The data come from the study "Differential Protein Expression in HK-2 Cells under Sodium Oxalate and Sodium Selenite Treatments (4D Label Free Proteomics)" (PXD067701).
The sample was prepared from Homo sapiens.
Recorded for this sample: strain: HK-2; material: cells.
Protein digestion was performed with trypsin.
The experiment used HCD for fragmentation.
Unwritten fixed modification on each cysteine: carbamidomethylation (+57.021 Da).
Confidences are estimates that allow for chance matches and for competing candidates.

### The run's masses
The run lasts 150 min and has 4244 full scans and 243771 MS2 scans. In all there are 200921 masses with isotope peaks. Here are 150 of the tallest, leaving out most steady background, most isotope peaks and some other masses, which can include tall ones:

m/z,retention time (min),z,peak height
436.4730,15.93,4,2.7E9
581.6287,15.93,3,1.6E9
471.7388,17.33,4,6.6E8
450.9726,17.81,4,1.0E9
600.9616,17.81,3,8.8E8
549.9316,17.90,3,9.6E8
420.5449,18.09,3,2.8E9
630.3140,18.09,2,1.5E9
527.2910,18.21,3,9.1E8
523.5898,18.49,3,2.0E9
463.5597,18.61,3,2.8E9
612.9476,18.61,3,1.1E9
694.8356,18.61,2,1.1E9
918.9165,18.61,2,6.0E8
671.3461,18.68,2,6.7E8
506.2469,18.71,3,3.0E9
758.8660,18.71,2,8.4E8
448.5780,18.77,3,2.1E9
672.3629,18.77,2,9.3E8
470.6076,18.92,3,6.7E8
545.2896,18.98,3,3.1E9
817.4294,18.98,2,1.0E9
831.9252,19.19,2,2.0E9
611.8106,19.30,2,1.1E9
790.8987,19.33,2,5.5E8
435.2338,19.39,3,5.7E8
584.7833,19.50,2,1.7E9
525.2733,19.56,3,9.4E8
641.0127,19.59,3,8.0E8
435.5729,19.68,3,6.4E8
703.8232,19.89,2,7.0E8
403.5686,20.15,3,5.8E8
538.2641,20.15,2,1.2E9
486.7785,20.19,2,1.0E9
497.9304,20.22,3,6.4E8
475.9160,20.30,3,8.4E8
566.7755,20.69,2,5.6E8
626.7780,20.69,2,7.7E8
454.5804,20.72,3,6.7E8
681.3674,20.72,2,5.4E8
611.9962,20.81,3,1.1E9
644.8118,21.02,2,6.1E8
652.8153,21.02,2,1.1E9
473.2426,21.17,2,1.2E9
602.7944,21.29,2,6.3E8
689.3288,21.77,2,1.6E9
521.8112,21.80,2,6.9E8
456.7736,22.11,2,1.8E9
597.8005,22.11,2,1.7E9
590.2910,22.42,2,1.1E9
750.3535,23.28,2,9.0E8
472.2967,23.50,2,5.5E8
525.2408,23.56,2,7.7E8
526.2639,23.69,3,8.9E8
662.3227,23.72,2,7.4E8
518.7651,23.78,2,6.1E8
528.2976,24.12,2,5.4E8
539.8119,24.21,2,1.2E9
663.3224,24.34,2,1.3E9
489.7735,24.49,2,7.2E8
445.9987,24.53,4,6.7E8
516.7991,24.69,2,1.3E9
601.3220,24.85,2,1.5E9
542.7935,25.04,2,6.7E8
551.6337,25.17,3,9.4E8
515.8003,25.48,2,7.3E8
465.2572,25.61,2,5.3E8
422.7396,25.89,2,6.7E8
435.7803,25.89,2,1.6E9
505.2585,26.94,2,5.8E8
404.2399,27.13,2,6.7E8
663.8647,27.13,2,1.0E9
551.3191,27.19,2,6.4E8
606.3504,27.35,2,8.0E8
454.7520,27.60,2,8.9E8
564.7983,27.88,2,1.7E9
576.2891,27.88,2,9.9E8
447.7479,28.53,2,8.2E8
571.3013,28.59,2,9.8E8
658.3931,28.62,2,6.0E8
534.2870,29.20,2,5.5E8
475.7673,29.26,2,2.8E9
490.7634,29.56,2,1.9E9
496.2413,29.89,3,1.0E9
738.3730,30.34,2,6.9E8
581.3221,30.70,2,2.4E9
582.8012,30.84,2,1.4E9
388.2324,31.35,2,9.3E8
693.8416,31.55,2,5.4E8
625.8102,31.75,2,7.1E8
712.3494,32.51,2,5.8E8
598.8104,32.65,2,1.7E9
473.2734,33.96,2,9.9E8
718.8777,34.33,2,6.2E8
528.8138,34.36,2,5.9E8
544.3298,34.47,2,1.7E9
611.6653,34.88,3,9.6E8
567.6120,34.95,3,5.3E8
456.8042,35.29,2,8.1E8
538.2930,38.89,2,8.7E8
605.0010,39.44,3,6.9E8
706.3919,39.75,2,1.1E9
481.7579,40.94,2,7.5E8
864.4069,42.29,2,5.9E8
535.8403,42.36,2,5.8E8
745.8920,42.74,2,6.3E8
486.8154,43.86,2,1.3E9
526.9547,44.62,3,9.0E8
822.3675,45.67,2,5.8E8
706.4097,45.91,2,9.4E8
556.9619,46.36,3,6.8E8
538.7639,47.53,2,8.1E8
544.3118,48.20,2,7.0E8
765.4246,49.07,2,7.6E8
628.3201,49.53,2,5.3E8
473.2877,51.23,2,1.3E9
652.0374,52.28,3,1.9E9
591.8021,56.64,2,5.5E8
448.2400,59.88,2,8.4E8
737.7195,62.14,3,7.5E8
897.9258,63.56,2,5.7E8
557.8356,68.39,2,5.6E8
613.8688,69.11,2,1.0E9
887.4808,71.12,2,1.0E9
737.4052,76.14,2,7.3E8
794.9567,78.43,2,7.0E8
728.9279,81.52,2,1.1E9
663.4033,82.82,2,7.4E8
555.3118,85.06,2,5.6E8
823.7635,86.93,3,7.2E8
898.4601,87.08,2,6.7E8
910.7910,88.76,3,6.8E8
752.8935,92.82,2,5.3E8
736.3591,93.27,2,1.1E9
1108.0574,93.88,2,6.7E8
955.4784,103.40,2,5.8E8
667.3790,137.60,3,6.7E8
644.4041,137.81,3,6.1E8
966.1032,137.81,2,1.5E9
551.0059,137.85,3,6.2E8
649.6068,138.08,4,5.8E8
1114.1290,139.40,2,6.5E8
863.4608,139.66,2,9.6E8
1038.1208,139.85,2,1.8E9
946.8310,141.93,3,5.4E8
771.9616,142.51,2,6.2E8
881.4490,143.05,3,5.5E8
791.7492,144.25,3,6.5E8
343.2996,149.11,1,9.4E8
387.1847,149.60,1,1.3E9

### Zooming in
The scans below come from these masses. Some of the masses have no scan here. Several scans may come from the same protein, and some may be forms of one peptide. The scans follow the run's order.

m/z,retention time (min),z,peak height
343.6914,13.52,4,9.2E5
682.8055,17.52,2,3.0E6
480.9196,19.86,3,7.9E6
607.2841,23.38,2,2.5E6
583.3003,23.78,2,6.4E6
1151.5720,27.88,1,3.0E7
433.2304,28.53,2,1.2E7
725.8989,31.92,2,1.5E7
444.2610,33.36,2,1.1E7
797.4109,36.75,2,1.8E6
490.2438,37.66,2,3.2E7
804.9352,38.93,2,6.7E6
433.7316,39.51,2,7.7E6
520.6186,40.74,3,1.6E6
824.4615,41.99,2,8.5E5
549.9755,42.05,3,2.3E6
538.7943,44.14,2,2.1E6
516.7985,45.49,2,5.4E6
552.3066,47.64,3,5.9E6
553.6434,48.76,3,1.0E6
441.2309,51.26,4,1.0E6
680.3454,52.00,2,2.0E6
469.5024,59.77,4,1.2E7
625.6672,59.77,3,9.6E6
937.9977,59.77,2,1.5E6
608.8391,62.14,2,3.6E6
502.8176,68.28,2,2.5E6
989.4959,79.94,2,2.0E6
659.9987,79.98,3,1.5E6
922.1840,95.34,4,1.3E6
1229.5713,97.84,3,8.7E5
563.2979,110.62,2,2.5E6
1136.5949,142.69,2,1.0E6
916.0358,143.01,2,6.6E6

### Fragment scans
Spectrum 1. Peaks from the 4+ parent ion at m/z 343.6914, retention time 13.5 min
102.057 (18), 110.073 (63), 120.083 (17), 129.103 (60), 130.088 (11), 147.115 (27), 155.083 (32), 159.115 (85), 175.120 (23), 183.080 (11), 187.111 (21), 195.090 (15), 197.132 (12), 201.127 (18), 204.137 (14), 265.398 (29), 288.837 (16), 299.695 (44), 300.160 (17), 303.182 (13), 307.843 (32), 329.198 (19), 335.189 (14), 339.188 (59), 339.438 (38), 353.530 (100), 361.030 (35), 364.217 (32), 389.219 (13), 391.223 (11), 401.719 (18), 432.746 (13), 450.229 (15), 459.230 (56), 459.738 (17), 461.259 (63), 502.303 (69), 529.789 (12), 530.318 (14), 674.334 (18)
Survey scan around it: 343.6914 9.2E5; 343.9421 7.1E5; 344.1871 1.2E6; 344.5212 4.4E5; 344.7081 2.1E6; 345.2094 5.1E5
Explained peaks: 175.120 (y1 +R), 329.198 (y3 +PG), 299.695 (y5 2+ +LR), 364.217 (y6 2+ +E), 432.746 (y7 2+ +H), 288.837 (y7 3+), 461.259 (y8 2+ +G), 307.843 (y8 3+), 529.789 (y9 2+ +H), 353.530 (y9 3+), 265.398 (y9 4+), 391.223 (y10 3+ +L), 183.080 (b2-H2O), 102.057 (a1), 339.188 (parent-H2O 4+), 339.438 (parent-NH3 4+), 155.083 (internal PG), 195.090 (internal HG), 110.073 (imm H)
Sequence: EALHGHELRPGR [firm, 99%]

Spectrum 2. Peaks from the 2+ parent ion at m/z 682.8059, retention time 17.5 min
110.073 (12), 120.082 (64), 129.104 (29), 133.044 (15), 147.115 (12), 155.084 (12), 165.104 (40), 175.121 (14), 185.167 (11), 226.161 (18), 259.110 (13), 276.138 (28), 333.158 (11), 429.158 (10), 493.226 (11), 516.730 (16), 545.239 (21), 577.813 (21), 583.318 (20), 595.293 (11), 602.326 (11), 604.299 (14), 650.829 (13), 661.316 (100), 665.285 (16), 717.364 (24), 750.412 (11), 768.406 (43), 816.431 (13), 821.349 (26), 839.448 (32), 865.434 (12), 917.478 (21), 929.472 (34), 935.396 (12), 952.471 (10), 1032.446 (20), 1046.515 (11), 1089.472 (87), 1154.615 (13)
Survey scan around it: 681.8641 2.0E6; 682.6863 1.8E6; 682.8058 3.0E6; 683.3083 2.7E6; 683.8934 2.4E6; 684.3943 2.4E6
Explained peaks: 175.121 (y1 +R), 493.226 (y4 +TCG), 661.316 (y6 +PA), 821.349 (y7 +C), 935.396 (y8 +N), 1032.446 (y9 +P), 516.730 (y9 2+), 1089.472 (y10 +G), 545.239 (y10 2+), 276.138 (b2 +FQ), 333.158 (b3 +G), 259.110 (b2-NH3), 155.084 (internal GP), 429.158 (internal GPNC), 120.082 (imm F), 133.044 (imm C(cam))
Sequence: FQGPNCPATCGR [firm, 99%]

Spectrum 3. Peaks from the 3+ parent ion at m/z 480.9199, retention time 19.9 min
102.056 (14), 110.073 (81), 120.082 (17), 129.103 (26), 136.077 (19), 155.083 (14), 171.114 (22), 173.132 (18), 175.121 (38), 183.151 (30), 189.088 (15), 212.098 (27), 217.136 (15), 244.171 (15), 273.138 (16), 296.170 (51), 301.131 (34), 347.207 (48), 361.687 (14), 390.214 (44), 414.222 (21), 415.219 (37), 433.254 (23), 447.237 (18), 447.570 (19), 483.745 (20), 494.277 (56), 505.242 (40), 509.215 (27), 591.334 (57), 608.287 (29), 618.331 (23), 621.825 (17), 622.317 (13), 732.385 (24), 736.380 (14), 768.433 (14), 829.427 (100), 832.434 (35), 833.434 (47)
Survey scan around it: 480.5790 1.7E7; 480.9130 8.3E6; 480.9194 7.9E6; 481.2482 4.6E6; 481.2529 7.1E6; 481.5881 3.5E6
Explained peaks: 175.121 (y1 +R), 390.214 (y4 +SAG), 505.242 (y5 +D), 618.331 (y6 +I), 829.427 (y8 +PN), 415.219 (y8 2+), 483.745 (y9 2+ +H), 621.825 (y11 2+ +IY), 447.237 (y12 3+ +P), 171.114 (a2), 414.222 (internal IYH), 110.073 (imm H), 136.077 (imm Y), 447.570 (y12 3+ isotope)
Sequence: TPIYHPNIDSAGR [firm, 99%]

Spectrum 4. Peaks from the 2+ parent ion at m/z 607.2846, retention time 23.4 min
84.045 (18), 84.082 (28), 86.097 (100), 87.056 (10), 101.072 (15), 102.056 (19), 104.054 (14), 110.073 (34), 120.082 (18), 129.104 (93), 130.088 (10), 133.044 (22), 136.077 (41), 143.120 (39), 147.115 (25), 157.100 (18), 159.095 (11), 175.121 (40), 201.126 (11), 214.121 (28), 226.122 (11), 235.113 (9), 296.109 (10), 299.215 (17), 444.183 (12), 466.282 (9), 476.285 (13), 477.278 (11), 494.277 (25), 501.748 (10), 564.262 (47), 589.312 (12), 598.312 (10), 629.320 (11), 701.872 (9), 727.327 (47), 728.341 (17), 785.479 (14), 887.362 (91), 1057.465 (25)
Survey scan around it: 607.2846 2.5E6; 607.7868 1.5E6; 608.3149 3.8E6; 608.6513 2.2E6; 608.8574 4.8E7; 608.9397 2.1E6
Explained peaks: 175.121 (y1 +R), 564.262 (y5), 727.327 (y6 +Y), 887.362 (y7 +C), 444.183 (y7 2+), 1057.465 (y9 +GI), 157.100 (b2 +GV), 214.121 (b3 +G), 129.104 (a2), 86.097 (imm L/I), 87.056 (imm N), 104.054 (imm M), 133.044 (imm C(cam)), 136.077 (imm Y)
Sequence: GVGICYGSMNR [firm, 99%]

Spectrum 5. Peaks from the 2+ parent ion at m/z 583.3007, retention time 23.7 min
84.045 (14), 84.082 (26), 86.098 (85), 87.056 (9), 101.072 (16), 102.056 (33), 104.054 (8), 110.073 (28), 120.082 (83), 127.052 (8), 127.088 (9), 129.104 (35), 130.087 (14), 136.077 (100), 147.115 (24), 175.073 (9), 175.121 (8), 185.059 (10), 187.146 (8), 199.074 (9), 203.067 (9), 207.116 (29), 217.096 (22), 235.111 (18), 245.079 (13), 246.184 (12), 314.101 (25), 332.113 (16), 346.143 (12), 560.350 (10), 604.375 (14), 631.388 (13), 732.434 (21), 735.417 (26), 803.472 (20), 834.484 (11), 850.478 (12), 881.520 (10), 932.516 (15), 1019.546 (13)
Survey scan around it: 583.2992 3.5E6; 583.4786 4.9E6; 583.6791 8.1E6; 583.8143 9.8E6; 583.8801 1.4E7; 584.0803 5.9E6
Explained peaks: 147.115 (y1 +K), 246.184 (y2 +V), 604.375 (y6), 735.417 (y7 +M), 834.484 (y8 +V), 203.067 (b2 +DS), 332.113 (b3 +E), 129.104 (y1-H2O), 130.087 (y1-NH3), 185.059 (b2-H2O), 314.101 (b3-H2O), 175.073 (a2), 84.045 (imm E-H2O), 84.082 (imm K-NH3), 102.056 (imm E), 104.054 (imm M)
Sequence: DSEVMASTVVK [firm, 99%]

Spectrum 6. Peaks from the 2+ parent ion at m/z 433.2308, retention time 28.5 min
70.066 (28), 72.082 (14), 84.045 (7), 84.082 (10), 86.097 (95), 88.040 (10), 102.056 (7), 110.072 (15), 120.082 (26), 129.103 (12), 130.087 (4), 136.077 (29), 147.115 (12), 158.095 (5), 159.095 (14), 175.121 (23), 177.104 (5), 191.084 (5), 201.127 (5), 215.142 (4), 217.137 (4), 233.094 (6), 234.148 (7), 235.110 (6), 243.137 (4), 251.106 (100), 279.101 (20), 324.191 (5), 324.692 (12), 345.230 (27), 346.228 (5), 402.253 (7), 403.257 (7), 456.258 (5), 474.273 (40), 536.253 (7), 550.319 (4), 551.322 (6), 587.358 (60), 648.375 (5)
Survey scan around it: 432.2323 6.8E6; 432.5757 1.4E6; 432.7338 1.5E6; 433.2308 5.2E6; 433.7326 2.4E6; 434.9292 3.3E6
Explained peaks: 175.121 (y1 +R), 345.230 (y3 +GI), 474.273 (y4 +E), 587.358 (y5 +L), 279.101 (b2 +DY), 158.095 (y1-NH3), 456.258 (y4-H2O), 88.040 (a1), 251.106 (a2), 215.142 (internal LE-CO), 243.137 (internal LE), 84.045 (imm E-H2O), 86.097 (imm L/I), 102.056 (imm E), 136.077 (imm Y)
Sequence: DYLEGIR [good, 95%]

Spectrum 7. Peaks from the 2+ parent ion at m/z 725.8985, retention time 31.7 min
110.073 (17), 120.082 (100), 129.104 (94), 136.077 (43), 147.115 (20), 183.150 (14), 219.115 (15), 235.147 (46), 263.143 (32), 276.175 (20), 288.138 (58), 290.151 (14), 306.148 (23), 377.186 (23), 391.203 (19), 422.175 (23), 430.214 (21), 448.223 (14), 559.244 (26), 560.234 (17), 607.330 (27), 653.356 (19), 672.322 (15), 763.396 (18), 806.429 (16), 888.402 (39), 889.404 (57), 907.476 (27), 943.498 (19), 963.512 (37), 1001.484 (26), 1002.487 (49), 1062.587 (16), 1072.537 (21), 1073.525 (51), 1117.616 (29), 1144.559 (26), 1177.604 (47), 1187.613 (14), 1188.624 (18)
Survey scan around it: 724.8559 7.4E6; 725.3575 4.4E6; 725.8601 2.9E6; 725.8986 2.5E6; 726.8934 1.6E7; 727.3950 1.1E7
Explained peaks: 607.330 (y5), 806.429 (y7 +AQ), 907.476 (y8 +T), 1117.616 (y10 +PL), 263.143 (b2 +YV), 235.147 (a2), 136.077 (imm Y)
Sequence: YVAPLTAQPATYR [good, 85%]

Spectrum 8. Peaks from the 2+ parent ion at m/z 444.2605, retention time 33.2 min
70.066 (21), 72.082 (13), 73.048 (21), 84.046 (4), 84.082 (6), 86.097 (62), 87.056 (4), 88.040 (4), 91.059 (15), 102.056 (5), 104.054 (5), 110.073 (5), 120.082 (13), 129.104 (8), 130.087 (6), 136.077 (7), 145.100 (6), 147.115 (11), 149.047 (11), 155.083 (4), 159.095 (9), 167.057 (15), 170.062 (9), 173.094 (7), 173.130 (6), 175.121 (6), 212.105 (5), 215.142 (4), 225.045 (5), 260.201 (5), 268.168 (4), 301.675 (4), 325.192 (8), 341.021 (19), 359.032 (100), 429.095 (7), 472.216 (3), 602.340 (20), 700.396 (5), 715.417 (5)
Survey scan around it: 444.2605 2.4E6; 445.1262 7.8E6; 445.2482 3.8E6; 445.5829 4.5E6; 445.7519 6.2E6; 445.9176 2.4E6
Explained peaks: 147.115 (y1 +K), 602.340 (y5), 301.675 (y5 2+), 715.417 (y6 +L), 173.094 (b2 +AT), 129.104 (y1-H2O), 130.087 (y1-NH3), 155.083 (b2-H2O), 268.168 (b3-H2O), 145.100 (a2), 325.192 (internal LPN), 70.066 (imm P), 84.082 (imm K-NH3), 86.097 (imm L/I), 87.056 (imm N), 104.054 (imm M)
Sequence: ATLPNIMK [tentative, 45%]

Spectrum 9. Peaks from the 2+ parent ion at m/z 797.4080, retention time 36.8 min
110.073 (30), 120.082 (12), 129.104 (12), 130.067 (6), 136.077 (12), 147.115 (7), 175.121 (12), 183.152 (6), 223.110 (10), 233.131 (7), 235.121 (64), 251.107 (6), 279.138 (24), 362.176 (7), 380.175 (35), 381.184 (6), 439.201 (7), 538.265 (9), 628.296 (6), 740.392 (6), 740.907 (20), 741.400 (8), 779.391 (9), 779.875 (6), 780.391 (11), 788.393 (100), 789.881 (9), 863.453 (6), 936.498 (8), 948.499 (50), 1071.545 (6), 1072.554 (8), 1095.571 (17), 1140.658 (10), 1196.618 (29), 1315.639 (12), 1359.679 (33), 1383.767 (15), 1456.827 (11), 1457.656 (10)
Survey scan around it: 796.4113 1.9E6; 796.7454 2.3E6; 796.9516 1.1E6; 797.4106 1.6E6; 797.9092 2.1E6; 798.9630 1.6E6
Explained peaks: 175.121 (y1 +R), 948.499 (y10), 1095.571 (y11 +F), 1196.618 (y12 +T), 1359.679 (y13 +Y), 235.121 (b2 +HP), 380.175 (b3-H2O), 628.296 (b5-H2O), 788.393 (parent-H2O 2+), 362.176 (internal PYT), 110.073 (imm H), 120.082 (imm F), 136.077 (imm Y)
Sequence: HPYTFPGGSGTVFAR [good, 90%]

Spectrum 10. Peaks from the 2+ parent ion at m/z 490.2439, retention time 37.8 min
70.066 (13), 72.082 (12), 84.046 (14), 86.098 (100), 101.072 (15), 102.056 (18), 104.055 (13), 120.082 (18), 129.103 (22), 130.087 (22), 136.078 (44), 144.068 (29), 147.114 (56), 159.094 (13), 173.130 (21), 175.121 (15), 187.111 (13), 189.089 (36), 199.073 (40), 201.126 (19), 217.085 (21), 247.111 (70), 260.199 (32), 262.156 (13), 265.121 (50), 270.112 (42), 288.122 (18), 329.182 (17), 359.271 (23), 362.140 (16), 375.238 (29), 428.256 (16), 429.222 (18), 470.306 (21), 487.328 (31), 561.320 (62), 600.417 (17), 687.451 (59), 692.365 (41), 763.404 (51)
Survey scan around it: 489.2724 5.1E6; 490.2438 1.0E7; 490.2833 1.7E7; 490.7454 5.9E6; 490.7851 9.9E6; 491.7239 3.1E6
Explained peaks: 175.121 (y1 +R), 262.156 (y2 +S), 375.238 (y3 +L), 561.320 (y4 +W), 692.365 (y5 +M), 763.404 (y6 +A), 217.085 (b2 +DT), 288.122 (b3 +A), 199.073 (b2-H2O), 270.112 (b3-H2O), 189.089 (a2), 173.130 (internal LS-CO), 201.126 (internal LS), 86.098 (imm L/I), 104.055 (imm M), 159.094 (imm W)
Sequence: DTAMWLSR [firm, 99%]

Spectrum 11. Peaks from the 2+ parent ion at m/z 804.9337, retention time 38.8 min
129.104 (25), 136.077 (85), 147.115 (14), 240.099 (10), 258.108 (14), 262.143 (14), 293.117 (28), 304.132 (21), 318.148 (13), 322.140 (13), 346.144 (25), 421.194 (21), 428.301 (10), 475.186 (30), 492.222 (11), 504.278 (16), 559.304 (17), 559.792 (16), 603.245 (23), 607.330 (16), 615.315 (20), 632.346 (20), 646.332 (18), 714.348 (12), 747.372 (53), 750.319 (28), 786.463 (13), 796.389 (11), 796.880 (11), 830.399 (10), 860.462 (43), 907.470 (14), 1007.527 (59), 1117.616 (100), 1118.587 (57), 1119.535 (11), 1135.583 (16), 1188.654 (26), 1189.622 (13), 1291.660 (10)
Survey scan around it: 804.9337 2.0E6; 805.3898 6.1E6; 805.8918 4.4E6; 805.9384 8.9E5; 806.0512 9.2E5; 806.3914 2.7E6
Relative to scan 7, the neutral mass is about 158.07 Da heavier. Shared peaks include scan 7's y5, y8 and y10.
Explained peaks: 607.330 (y5), 907.470 (y8 +TAQ), 1117.616 (y10 +PL), 559.304 (y10 2+), 1188.654 (y11 +A), 322.140 (b3 +ASY), 304.132 (b3-H2O), 136.077 (imm Y)
Sequence: ASYVAPLTAQPATYR [good, 90%]

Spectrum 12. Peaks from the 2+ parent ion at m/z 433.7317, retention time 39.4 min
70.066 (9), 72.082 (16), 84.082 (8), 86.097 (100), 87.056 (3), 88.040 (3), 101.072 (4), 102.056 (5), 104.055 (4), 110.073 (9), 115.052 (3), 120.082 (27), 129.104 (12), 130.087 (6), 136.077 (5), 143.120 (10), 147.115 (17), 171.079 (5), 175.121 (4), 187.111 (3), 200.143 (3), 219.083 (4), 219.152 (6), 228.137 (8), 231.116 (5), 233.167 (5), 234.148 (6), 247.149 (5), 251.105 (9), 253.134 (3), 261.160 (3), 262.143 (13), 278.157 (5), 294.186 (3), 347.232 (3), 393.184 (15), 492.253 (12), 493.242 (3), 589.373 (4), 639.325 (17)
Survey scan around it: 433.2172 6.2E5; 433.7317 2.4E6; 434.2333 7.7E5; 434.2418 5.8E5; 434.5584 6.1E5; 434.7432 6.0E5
Explained peaks: 147.115 (y1 +K), 262.143 (y2 +D), 393.184 (y3 +M), 492.253 (y4 +V), 639.325 (y5 +F), 115.052 (b2 +GG), 228.137 (b3 +L), 129.104 (y1-H2O), 130.087 (y1-NH3), 87.056 (a2), 200.143 (a3), 219.152 (internal FV-CO), 247.149 (internal FV), 72.082 (imm V), 84.082 (imm K-NH3), 86.097 (imm L/I), 88.040 (imm D), 104.055 (imm M), 120.082 (imm F)
Sequence: GGLFVMDK [firm, 99%]

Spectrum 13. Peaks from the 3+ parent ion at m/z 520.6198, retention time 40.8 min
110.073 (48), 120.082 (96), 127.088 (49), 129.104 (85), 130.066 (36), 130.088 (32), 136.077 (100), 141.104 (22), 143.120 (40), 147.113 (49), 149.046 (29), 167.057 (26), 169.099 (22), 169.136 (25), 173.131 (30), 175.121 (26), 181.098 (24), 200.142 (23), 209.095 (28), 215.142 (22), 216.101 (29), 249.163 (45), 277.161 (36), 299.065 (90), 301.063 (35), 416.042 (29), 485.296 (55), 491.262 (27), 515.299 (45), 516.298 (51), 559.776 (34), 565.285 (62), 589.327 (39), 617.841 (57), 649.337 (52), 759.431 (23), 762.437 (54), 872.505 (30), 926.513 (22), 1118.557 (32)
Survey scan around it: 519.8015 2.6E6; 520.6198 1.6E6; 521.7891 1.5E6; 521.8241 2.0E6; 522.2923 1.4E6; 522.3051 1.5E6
Explained peaks: 175.121 (y1 +R), 649.337 (y5), 491.262 (y8 2+ +GFK), 589.327 (y10 2+ +PV), 617.841 (y11 2+ +G), 759.431 (y6-H2O), 209.095 (b2-H2O), 120.082 (imm F)
Sequence: EPVGPVGFKPETFR [good, 90%]

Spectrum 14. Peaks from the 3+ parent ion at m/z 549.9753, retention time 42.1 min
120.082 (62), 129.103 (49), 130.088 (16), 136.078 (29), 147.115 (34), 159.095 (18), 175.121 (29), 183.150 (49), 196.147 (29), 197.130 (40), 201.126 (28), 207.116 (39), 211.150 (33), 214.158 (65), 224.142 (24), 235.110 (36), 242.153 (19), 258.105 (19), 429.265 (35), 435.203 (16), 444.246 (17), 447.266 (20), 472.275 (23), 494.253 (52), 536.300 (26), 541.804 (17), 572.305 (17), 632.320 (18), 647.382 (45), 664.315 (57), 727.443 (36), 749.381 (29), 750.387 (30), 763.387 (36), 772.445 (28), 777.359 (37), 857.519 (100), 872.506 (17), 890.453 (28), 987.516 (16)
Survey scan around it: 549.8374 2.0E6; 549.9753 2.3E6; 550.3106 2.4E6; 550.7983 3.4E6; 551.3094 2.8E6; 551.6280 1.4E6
Explained peaks: 147.115 (y1 +K), 435.203 (y3 +CQ), 664.315 (y5 +TQ), 763.387 (y6 +V), 772.445 (b7), 129.103 (y1-H2O), 130.088 (y1-NH3), 120.082 (imm F)
Sequence: NKPLFTALVTQCQK [good, 90%]

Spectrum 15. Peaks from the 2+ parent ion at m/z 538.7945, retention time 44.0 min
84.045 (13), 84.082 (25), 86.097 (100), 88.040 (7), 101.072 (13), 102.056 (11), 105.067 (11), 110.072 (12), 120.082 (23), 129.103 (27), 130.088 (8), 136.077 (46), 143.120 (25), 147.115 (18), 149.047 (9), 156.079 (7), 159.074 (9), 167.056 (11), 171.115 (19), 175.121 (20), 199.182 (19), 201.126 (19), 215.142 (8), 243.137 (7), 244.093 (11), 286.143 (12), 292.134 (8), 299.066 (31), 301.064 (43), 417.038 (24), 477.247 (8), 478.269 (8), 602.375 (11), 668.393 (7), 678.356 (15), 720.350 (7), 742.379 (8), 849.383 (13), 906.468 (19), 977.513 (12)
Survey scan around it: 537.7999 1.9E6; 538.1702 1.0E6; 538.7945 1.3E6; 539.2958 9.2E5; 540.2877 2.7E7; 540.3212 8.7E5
Explained peaks: 147.115 (y1 +K), 478.269 (y4 +SIM), 678.356 (y6 +AE), 906.468 (y8 +DL), 977.513 (y9 +A), 171.115 (b2 +VA), 286.143 (b3 +D), 129.103 (y1-H2O), 130.088 (y1-NH3), 143.120 (a2), 84.045 (imm E-H2O), 84.082 (imm K-NH3), 86.097 (imm L/I), 88.040 (imm D), 102.056 (imm E)
Sequence: VADLAESIMK [firm, 99%]

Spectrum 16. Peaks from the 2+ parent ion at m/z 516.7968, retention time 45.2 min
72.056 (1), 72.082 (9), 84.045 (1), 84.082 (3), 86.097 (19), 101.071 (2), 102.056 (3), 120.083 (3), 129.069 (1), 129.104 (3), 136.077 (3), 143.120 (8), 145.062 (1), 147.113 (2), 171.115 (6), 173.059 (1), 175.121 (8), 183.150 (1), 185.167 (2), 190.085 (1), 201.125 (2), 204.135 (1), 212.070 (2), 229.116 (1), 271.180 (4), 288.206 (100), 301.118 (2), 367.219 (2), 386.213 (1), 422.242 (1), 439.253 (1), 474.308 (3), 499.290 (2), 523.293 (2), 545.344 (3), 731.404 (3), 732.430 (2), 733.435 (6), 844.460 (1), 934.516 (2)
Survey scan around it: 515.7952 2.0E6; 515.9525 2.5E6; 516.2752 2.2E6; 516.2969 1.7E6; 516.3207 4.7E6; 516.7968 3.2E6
Explained peaks: 147.113 (y1 +K), 204.135 (y2 +G), 422.242 (y4 +FA), 523.293 (y5 +T), 733.435 (y7 +PI), 367.219 (y7 2+), 171.115 (b2 +GL), 129.104 (y1-H2O), 844.460 (y8-H2O), 143.120 (a2), 84.045 (imm E-H2O), 84.082 (imm K-NH3), 86.097 (imm L/I), 102.056 (imm E), 120.083 (imm F)
Sequence: GLEPITFAGK [good, 90%]

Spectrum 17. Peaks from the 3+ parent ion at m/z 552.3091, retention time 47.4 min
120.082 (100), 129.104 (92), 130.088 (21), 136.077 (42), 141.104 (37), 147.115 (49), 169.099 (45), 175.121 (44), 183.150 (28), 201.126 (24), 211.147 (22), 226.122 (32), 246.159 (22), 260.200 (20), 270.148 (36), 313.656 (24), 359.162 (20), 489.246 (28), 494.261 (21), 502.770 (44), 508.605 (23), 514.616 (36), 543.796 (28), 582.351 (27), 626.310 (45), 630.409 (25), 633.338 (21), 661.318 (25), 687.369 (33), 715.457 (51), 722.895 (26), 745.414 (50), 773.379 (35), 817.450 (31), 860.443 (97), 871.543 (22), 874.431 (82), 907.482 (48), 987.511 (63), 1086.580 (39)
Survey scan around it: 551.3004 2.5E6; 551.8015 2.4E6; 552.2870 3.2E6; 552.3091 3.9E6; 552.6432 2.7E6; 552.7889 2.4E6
Explained peaks: 175.121 (y1 +R), 246.159 (y2 +A), 489.246 (y4 +NE), 626.310 (y5 +H), 313.656 (y5 2+), 773.379 (y6 +F), 874.431 (y7 +T), 987.511 (y8 +I), 494.261 (y8 2+), 1086.580 (y9 +V), 543.796 (y9 2+), 687.369 (y12 2+ +TSV), 722.895 (y13 2+ +A), 514.616 (y14 3+ +P), 211.147 (b2 +LP), 183.150 (a2), 141.104 (internal PA-CO), 169.099 (internal PA), 270.148 (internal PAT), 120.082 (imm F)
Sequence: LPATSVVITFHNEAR [firm, 99%]

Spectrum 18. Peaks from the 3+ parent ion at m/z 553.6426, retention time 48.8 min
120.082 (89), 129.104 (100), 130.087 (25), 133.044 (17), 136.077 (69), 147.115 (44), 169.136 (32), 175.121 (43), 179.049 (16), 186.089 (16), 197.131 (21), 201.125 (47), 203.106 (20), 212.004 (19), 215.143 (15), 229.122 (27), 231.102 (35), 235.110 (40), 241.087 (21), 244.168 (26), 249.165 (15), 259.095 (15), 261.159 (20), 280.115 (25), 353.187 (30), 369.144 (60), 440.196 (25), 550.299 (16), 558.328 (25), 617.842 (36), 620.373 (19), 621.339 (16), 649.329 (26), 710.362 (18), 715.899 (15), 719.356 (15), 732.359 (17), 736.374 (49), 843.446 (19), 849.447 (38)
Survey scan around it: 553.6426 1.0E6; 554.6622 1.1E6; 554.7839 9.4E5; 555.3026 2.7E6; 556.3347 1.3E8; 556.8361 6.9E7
Relative to scan 13, the neutral mass is about 99.07 Da heavier. The peaks in common include scan 13's y1, y5 and y11 2+.
Explained peaks: 175.121 (y1 +R), 649.329 (y5), 617.842 (y11 2+), 715.899 (y13 2+ +PV), 229.122 (b2 +VE), 201.125 (a2), 120.082 (imm F)
Sequence: VEPVGPVGFKPETFR [tentative, 60%]

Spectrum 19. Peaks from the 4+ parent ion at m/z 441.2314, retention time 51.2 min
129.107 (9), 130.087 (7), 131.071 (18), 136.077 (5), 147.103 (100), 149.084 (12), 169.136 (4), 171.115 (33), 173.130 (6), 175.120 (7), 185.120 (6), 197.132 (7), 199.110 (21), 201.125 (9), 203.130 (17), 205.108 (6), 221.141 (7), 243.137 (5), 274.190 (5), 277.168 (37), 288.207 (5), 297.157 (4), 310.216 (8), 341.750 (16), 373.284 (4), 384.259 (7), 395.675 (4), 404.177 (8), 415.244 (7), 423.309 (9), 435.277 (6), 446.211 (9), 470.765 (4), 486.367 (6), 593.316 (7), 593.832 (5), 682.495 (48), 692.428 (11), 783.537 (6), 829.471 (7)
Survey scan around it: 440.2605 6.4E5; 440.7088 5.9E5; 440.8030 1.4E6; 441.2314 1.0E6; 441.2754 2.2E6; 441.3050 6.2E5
Explained peaks: 175.120 (y1 +R), 288.207 (y2 +L), 435.277 (y3 +F), 692.428 (y6 +GSL), 829.471 (y7 +H), 415.244 (y7 2+), 277.168 (y7 3+), 593.316 (y10 2+ +DLQ), 446.211 (b4), 470.765 (y8-NH3 2+), 297.157 (b3-H2O), 149.084 (b3-H2O 2+)
Sequence: KGEMMDLQHGSLFLR [fair, 80%]

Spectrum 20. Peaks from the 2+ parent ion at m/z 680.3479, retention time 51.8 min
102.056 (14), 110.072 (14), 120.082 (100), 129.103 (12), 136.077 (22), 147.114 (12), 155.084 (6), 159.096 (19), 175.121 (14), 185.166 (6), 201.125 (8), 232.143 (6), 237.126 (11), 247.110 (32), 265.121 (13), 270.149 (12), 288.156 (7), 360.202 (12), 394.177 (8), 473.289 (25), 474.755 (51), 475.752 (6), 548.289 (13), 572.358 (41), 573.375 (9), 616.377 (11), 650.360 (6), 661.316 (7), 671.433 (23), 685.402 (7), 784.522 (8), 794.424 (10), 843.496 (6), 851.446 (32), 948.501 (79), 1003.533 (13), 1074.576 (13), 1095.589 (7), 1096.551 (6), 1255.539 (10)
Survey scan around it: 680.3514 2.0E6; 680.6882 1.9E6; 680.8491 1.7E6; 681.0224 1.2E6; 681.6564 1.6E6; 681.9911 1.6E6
Explained peaks: 175.121 (y1 +R), 794.424 (y8), 851.446 (y9 +G), 948.501 (y10 +P), 474.755 (y10 2+), 548.289 (y11 2+ +F), 265.121 (b2 +YT), 360.202 (y7-H2O 2+), 247.110 (b2-H2O), 394.177 (b3-H2O), 237.126 (a2), 155.084 (internal PG), 201.125 (internal TV), 120.082 (imm F), 136.077 (imm Y)
Sequence: YTFPGGSGTVFAR [firm, 99%]

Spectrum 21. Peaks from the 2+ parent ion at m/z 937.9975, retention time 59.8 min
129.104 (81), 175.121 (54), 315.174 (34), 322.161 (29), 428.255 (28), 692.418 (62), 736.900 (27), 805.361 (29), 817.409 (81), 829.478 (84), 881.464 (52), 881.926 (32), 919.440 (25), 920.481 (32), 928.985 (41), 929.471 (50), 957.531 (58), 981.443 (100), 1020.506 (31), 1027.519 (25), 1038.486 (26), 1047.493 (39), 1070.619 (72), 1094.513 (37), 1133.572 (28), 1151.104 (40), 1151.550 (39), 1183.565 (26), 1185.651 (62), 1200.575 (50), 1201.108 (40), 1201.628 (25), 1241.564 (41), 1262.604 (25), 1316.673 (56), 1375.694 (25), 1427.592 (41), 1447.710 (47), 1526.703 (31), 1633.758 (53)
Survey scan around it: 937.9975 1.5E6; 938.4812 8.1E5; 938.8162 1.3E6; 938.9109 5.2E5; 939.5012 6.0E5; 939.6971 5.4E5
Explained peaks: 175.121 (y1 +R), 692.418 (y6), 829.478 (y7 +H), 957.531 (y8 +Q), 1070.619 (y9 +L), 1185.651 (y10 +D), 1316.673 (y11 +M), 1447.710 (y12 +M), 1633.758 (y14 +GE), 817.409 (y14 2+), 881.464 (y15 2+ +K), 428.255 (b4), 805.361 (b7 +MMD), 1183.565 (b10 +LQH), 928.985 (parent-H2O 2+), 929.471 (parent-NH3 2+)
Sequence: LKGEMMDLQHGSLFLR [firm, 99%]

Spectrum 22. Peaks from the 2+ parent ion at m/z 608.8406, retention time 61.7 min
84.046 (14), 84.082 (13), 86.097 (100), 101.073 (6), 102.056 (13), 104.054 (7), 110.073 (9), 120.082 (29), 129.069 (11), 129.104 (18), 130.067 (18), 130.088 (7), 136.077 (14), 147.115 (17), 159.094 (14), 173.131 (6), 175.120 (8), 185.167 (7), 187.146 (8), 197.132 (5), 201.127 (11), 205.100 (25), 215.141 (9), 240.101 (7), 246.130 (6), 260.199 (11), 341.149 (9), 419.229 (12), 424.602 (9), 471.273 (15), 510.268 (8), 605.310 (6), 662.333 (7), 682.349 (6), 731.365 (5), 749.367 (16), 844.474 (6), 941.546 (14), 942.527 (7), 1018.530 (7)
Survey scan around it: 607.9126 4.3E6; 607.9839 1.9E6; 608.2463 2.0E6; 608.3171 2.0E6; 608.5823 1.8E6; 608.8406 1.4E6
Explained peaks: 147.115 (y1 +K), 260.199 (y2 +L), 844.474 (y7), 941.546 (y8 +P), 471.273 (y8 2+), 205.100 (b2 +FG), 129.104 (y1-H2O), 130.088 (y1-NH3), 129.069 (internal GA), 682.349 (internal PEQLVD), 84.046 (imm E-H2O), 84.082 (imm K-NH3), 86.097 (imm L/I), 101.073 (imm Q), 102.056 (imm E), 120.082 (imm F)
Sequence: FGAPEQLVDLK [firm, 99%]

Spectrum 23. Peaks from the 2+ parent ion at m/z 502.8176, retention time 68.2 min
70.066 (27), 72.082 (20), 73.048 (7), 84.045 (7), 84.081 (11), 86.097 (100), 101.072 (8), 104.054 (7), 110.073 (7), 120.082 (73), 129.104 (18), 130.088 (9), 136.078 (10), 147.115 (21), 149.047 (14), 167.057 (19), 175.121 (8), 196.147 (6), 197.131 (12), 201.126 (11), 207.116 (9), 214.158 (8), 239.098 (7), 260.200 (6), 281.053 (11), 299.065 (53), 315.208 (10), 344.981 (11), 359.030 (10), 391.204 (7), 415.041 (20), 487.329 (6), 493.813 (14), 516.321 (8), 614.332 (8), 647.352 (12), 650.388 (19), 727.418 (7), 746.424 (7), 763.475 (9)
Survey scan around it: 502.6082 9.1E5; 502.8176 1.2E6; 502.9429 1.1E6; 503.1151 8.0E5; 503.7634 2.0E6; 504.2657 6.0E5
Explained peaks: 147.115 (y1 +K), 260.200 (y2 +L), 487.329 (y4 +NL), 650.388 (y5 +Y), 763.475 (y6 +I), 129.104 (y1-H2O), 130.088 (y1-NH3), 614.332 (b5-H2O), 727.418 (b6-H2O), 101.072 (a1), 214.158 (a2), 493.813 (parent-H2O 2+), 391.204 (internal IYN), 84.045 (imm Q-NH3), 84.081 (imm K-NH3), 86.097 (imm L/I), 136.078 (imm Y)
Sequence: QLIYNLLK [firm, 99%]

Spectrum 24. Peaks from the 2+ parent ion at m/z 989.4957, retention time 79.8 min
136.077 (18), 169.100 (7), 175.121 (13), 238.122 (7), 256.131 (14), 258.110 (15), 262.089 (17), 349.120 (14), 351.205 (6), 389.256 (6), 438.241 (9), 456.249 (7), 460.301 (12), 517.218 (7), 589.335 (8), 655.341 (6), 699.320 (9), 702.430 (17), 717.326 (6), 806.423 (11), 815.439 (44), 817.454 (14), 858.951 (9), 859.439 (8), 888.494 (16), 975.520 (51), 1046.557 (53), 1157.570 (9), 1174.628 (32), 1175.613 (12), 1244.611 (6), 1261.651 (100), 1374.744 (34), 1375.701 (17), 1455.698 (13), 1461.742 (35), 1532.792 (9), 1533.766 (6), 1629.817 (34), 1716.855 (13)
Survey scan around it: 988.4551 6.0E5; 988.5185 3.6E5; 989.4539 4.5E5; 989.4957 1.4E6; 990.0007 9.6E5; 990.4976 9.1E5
Explained peaks: 175.121 (y1 +R), 389.256 (y3 +TL), 460.301 (y4 +A), 589.335 (y5 +E), 702.430 (y6 +L), 817.454 (y7 +D), 888.494 (y8 +A), 975.520 (y9 +S), 1046.557 (y10 +A), 1174.628 (y11 +Q), 1261.651 (y12 +S), 1374.744 (y13 +L), 1461.742 (y14 +S), 1532.792 (y15 +A), 1629.817 (y16 +P), 815.439 (y16 2+), 1716.855 (y17 +S), 858.951 (y17 2+), 262.089 (b2 +TC), 349.120 (b3 +S), 517.218 (b5 +PA), 717.326 (b7 +SL), 1157.570 (y11-NH3), 1244.611 (y12-NH3), 806.423 (y16-H2O 2+), 699.320 (b7-H2O), 169.100 (internal PA), 238.122 (internal SPA-H2O), 256.131 (internal SPA), 456.249 (internal PASLS)
Sequence: TCSPASLSQASADLEATLR [firm, 99%]

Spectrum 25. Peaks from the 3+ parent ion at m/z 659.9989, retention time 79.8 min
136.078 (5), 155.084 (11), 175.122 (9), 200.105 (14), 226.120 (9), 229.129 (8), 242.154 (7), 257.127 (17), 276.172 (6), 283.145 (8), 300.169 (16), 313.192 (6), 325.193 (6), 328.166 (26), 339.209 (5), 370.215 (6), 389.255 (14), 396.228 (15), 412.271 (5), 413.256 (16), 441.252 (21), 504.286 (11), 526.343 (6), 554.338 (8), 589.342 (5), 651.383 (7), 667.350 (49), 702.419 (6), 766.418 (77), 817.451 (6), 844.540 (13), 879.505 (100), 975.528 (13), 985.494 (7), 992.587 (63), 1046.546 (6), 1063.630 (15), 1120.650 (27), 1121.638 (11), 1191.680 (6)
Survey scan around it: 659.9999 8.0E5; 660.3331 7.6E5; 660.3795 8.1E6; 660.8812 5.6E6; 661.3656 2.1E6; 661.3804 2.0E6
Same neutral mass as scan 24, at another charge and at about the same time. Shared peaks include scan 24's y1, y3, y5, y6, y7, y9 and y10.
Explained peaks: 175.122 (y1 +R), 389.255 (y3 +TL), 589.342 (y5 +EA), 702.419 (y6 +L), 817.451 (y7 +D), 975.528 (y9 +SA), 1046.546 (y10 +A)
Sequence: TCSPASLSQASADLEATLR [good, 90%]
Likely interfering peptide: GAAGALLVYDITR (2+), giving 200.105 (b3), 257.127 (b4), 276.172 (y2), 328.166 (b5), 441.252 (b6), 504.286 (y4), 554.338 (b7), 667.350 (y5), 766.418 (y6), 879.505 (y7), 992.587 (y8), 1063.630 (y9), 1120.650 (y10), 1191.680 (y11)

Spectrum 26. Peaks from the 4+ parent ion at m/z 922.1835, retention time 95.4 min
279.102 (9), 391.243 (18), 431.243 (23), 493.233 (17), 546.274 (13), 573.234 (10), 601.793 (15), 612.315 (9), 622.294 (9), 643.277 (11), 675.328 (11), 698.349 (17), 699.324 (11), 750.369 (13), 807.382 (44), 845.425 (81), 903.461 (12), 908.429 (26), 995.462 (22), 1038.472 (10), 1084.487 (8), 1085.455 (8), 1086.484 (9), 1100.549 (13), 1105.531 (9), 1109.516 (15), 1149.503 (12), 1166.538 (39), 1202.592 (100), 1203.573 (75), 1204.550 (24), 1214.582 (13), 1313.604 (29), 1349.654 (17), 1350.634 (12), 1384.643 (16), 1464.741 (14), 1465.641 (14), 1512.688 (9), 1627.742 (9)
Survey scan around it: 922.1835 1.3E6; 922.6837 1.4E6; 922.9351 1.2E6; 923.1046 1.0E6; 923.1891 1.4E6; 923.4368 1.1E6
Explained peaks: 431.243 (y4), 546.274 (y5 +D), 750.369 (y7 +GF), 807.382 (y8 +G), 908.429 (y9 +T), 995.462 (y10 +S), 1109.516 (y11 +N), 1166.538 (y12 +G), 1313.604 (y13 +F), 1384.643 (y14 +A), 1512.688 (y15 +Q), 698.349 (b8), 845.425 (b9 +F), 1100.549 (b12 +PGT), 1214.582 (b14 +GG), 675.328 (y6-H2O), 1149.503 (y12-NH3), 279.102 (internal DY)
Sequence: KPGAGDTAFPGTGGFSATFDYQQAFGNSTGGFDGQAR [good, 90%]
Likely interfering peptide: TLYDFPGNDAEDLPFK (2+), giving 493.233 (b4), 1105.531 (y10), 1349.654 (y12), 1627.742 (y14)

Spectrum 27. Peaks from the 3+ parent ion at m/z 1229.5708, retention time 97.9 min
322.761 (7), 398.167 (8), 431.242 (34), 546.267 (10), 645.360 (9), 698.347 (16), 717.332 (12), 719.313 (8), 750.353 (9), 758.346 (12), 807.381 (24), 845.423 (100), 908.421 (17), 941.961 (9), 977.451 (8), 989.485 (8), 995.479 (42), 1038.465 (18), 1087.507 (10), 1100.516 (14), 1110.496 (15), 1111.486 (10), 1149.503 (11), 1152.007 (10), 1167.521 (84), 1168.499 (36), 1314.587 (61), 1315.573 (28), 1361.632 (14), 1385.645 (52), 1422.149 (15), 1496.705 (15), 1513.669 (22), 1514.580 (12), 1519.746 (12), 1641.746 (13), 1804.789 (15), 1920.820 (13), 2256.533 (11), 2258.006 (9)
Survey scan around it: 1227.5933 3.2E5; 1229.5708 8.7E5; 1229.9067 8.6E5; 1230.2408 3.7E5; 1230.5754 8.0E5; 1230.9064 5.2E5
Relative to scan 26, this peptide measures about 0.99 Da heavier. Recurring here: that scan's b8, b9, y4, y5, y7, y8, y9 and y10. Moved by the same mass: that scan's y11 to 1110.496, y12 to 1167.521, y13 to 1314.587, y14 to 1385.645, y15 to 1513.669.
Explained peaks: 431.242 (y4), 546.267 (y5 +D), 750.353 (y7 +GF), 807.381 (y8 +G), 908.421 (y9 +T), 995.479 (y10 +S), 1110.496 (y11 +N(deam)), 1167.521 (y12 +G), 1314.587 (y13 +F), 1385.645 (y14 +A), 1513.669 (y15 +Q), 1641.746 (y16 +Q), 1804.789 (y17 +Y), 698.347 (b8), 845.423 (b9 +F), 1100.516 (b12 +PGT), 1361.632 (b15 +GGF), 1519.746 (b17 +SA), 1087.507 (b22 2+), 977.451 (y10-H2O), 1149.503 (y12-H2O), 1111.486 (y21-NH3 2+)
Sequence: KPGAGDTAFPGTGGFSATFDYQQAFGN(deam)STGGFDGQAR [good, 90%]

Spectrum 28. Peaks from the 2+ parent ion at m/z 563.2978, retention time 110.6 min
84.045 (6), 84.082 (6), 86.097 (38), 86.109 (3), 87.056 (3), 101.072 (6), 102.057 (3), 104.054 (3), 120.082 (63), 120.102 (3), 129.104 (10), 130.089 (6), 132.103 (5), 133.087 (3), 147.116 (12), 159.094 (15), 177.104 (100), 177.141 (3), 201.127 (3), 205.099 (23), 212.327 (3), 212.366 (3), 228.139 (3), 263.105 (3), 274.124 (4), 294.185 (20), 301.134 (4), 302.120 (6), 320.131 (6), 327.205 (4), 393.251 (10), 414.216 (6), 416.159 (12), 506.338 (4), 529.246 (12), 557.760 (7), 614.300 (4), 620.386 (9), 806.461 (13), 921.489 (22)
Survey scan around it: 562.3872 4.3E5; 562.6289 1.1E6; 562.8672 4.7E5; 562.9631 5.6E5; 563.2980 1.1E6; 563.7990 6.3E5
Explained peaks: 147.116 (y1 +K), 294.185 (y2 +F), 393.251 (y3 +V), 506.338 (y4 +L), 620.386 (y5 +N), 806.461 (y6 +W), 921.489 (y7 +D), 205.099 (b2 +GF), 320.131 (b3 +D), 129.104 (y1-H2O), 130.089 (y1-NH3), 302.120 (b3-H2O), 177.104 (a2), 228.139 (internal NL), 263.105 (internal FD), 301.134 (internal WN), 327.205 (internal NLV), 414.216 (internal WNL), 416.159 (internal DWN), 529.246 (internal DWNL), 84.082 (imm K-NH3), 86.097 (imm L/I), 87.056 (imm N), 120.082 (imm F), 159.094 (imm W)
Sequence: GFDWNLVFK [firm, 99%]

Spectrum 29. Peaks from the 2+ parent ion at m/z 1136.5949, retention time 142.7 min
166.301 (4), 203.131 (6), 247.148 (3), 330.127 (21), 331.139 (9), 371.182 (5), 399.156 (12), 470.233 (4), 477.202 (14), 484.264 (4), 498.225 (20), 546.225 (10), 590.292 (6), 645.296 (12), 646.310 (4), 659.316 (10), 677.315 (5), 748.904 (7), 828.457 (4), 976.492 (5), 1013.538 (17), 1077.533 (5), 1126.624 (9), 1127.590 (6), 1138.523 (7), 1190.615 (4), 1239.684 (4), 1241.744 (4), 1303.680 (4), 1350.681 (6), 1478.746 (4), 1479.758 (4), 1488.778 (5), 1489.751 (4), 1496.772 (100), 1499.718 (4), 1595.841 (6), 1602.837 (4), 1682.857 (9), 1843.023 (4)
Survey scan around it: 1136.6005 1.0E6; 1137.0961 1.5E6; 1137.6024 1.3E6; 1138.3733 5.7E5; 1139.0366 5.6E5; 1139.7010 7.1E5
Explained peaks: 828.457 (y8), 1013.538 (y10 +GQ), 1126.624 (y11 +L), 1239.684 (y12 +I), 1496.772 (y14 +PC), 748.904 (y14 2+), 1595.841 (y15 +V), 1682.857 (y16 +S), 330.127 (b3 +DDV), 477.202 (b4 +F), 590.292 (b5 +L), 677.315 (b6 +S), 1478.746 (y14-H2O), 1479.758 (y14-NH3), 659.316 (b6-H2O), 1127.590 (parent-H2O 2+), 247.148 (internal VF), 484.264 (internal PCIL)
Sequence: DDVFLSVPCILGQN(-nh3)GISDLVK [speculative, 35%]

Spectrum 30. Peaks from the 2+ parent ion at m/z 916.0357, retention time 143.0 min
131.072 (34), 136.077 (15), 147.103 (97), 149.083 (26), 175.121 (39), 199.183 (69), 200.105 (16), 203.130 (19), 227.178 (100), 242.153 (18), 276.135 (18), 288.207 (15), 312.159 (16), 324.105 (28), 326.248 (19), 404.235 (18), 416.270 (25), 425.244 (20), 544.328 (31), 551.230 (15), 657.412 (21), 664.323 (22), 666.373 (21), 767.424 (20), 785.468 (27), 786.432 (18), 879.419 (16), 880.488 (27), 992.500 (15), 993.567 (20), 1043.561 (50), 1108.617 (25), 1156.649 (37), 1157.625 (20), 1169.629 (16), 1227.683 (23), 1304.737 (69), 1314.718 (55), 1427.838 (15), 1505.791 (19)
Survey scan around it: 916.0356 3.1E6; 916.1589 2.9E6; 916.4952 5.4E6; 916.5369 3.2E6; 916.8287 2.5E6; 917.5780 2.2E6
Explained peaks: 404.235 (y3 +AWK), 666.373 (y5 +YV), 767.424 (y6 +T), 880.488 (y7 +L), 993.567 (y8 +I), 1108.617 (y9 +D), 1304.737 (y11 +PV), 1505.791 (y13 +SN), 227.178 (b2 +LI), 326.248 (b3 +V), 1427.838 (b13), 199.183 (a2), 312.159 (internal PVD), 425.244 (internal PVDI), 136.077 (imm Y)
Sequence: LIVSNPVDILTYVAWK [fair, 70%]; else IIVSNPVDILTYVAWK [speculative, 25%]
The sequence fits with Ile and with Leu.

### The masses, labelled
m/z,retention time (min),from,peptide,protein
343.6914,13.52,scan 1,EALHGHELRPGR,RBM14
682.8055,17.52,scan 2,FQGPNCPATCGR,AAMP
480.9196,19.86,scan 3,TPIYHPNIDSAGR,UBE2T
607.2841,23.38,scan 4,GVGICYGSMNR,TRIM25
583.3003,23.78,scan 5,DSEVMASTVVK,NAXE
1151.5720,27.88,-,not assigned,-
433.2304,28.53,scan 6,DYLEGIR,COA7
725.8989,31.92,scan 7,YVAPLTAQPATYR,RBM14
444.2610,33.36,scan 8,ATLPNIMK (only a guess),"ETFB, if the peptide is right"
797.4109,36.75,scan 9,HPYTFPGGSGTVFAR,GALNT2
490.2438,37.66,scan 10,DTAMWLSR,TMEM33
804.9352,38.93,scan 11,ASYVAPLTAQPATYR,RBM14
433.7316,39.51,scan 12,GGLFVMDK,GALNT2
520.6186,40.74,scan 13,EPVGPVGFKPETFR,MRPL37
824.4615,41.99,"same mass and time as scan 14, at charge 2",NKPLFTALVTQCQK,NAXE
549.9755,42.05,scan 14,NKPLFTALVTQCQK,NAXE
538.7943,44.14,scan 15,VADLAESIMK,LDHA
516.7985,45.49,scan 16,GLEPITFAGK,MRPL37
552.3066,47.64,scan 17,LPATSVVITFHNEAR,GALNT2
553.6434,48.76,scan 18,VEPVGPVGFKPETFR (uncertain),"MRPL37, if the peptide is right"
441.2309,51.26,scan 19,KGEMMDLQHGSLFLR (uncertain),"LDHA, if the peptide is right"
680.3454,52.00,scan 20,YTFPGGSGTVFAR,GALNT2
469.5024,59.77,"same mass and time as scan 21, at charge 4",LKGEMMDLQHGSLFLR,LDHA
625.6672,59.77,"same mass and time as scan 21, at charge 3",LKGEMMDLQHGSLFLR,LDHA
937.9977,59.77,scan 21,LKGEMMDLQHGSLFLR,LDHA
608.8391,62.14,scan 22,FGAPEQLVDLK,TRIM25
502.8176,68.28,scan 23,QLIYNLLK,LDHA
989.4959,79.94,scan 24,TCSPASLSQASADLEATLR,TRIM25
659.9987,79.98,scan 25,TCSPASLSQASADLEATLR,TRIM25
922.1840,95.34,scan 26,KPGAGDTAFPGTGGFSATFDYQQAFGNSTGGFDGQAR,RBM14
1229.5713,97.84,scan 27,KPGAGDTAFPGTGGFSATFDYQQAFGN(deam)STGGFDGQAR,RBM14
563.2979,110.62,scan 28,GFDWNLVFK,GALNT2
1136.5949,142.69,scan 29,DDVFLSVPCILGQN(-nh3)GISDLVK (only a guess),"LDHA, if the peptide is right"
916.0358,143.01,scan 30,LIVSNPVDILTYVAWK (I or L uncertain),LDHA (or a close relative)

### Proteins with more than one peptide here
- Scans 1, 7, 11, 26 and 27: 4 peptides of RNA-binding protein 14 (RBM14, Q96PK6). These scans cover residues 53-64, 167-203 and 224-238 of its 669 residues.
- Scans 4, 22, 24 and 25: 3 peptides of E3 ubiquitin/ISG15 ligase TRIM25 (TRIM25, Q14258). These scans cover residues 185-203, 406-416 and 525-535 of its 630 residues.
- Scans 5 and 14: 2 peptides of NAD(P)H-hydrate epimerase (NAXE, Q8NCW5). These scans cover residues 48-58 and 147-160 of its 288 residues.
- Scans 9, 12, 17, 20 and 28: 5 peptides of Polypeptide N-acetylgalactosaminyltransferase 2 (GALNT2, Q10471). These scans cover residues 135-149, 273-281, 308-315 and 365-379 of its 571 residues.
- Scans 13 and 16: 2 peptides of Large ribosomal subunit protein mL37 (MRPL37, Q9BZE1). These scans cover residues 54-63 and 399-412 of its 423 residues. Scan 18 may belong here too.
- Scans 15, 21, 23 and 30: 4 peptides of L-lactate dehydrogenase A chain (LDHA, P00338). These scans cover residues 7-14, 58-73, 134-149 and 256-265 of its 332 residues. 1 of the peptides could also come from a close relative. Scans 19 and 29 may belong here too.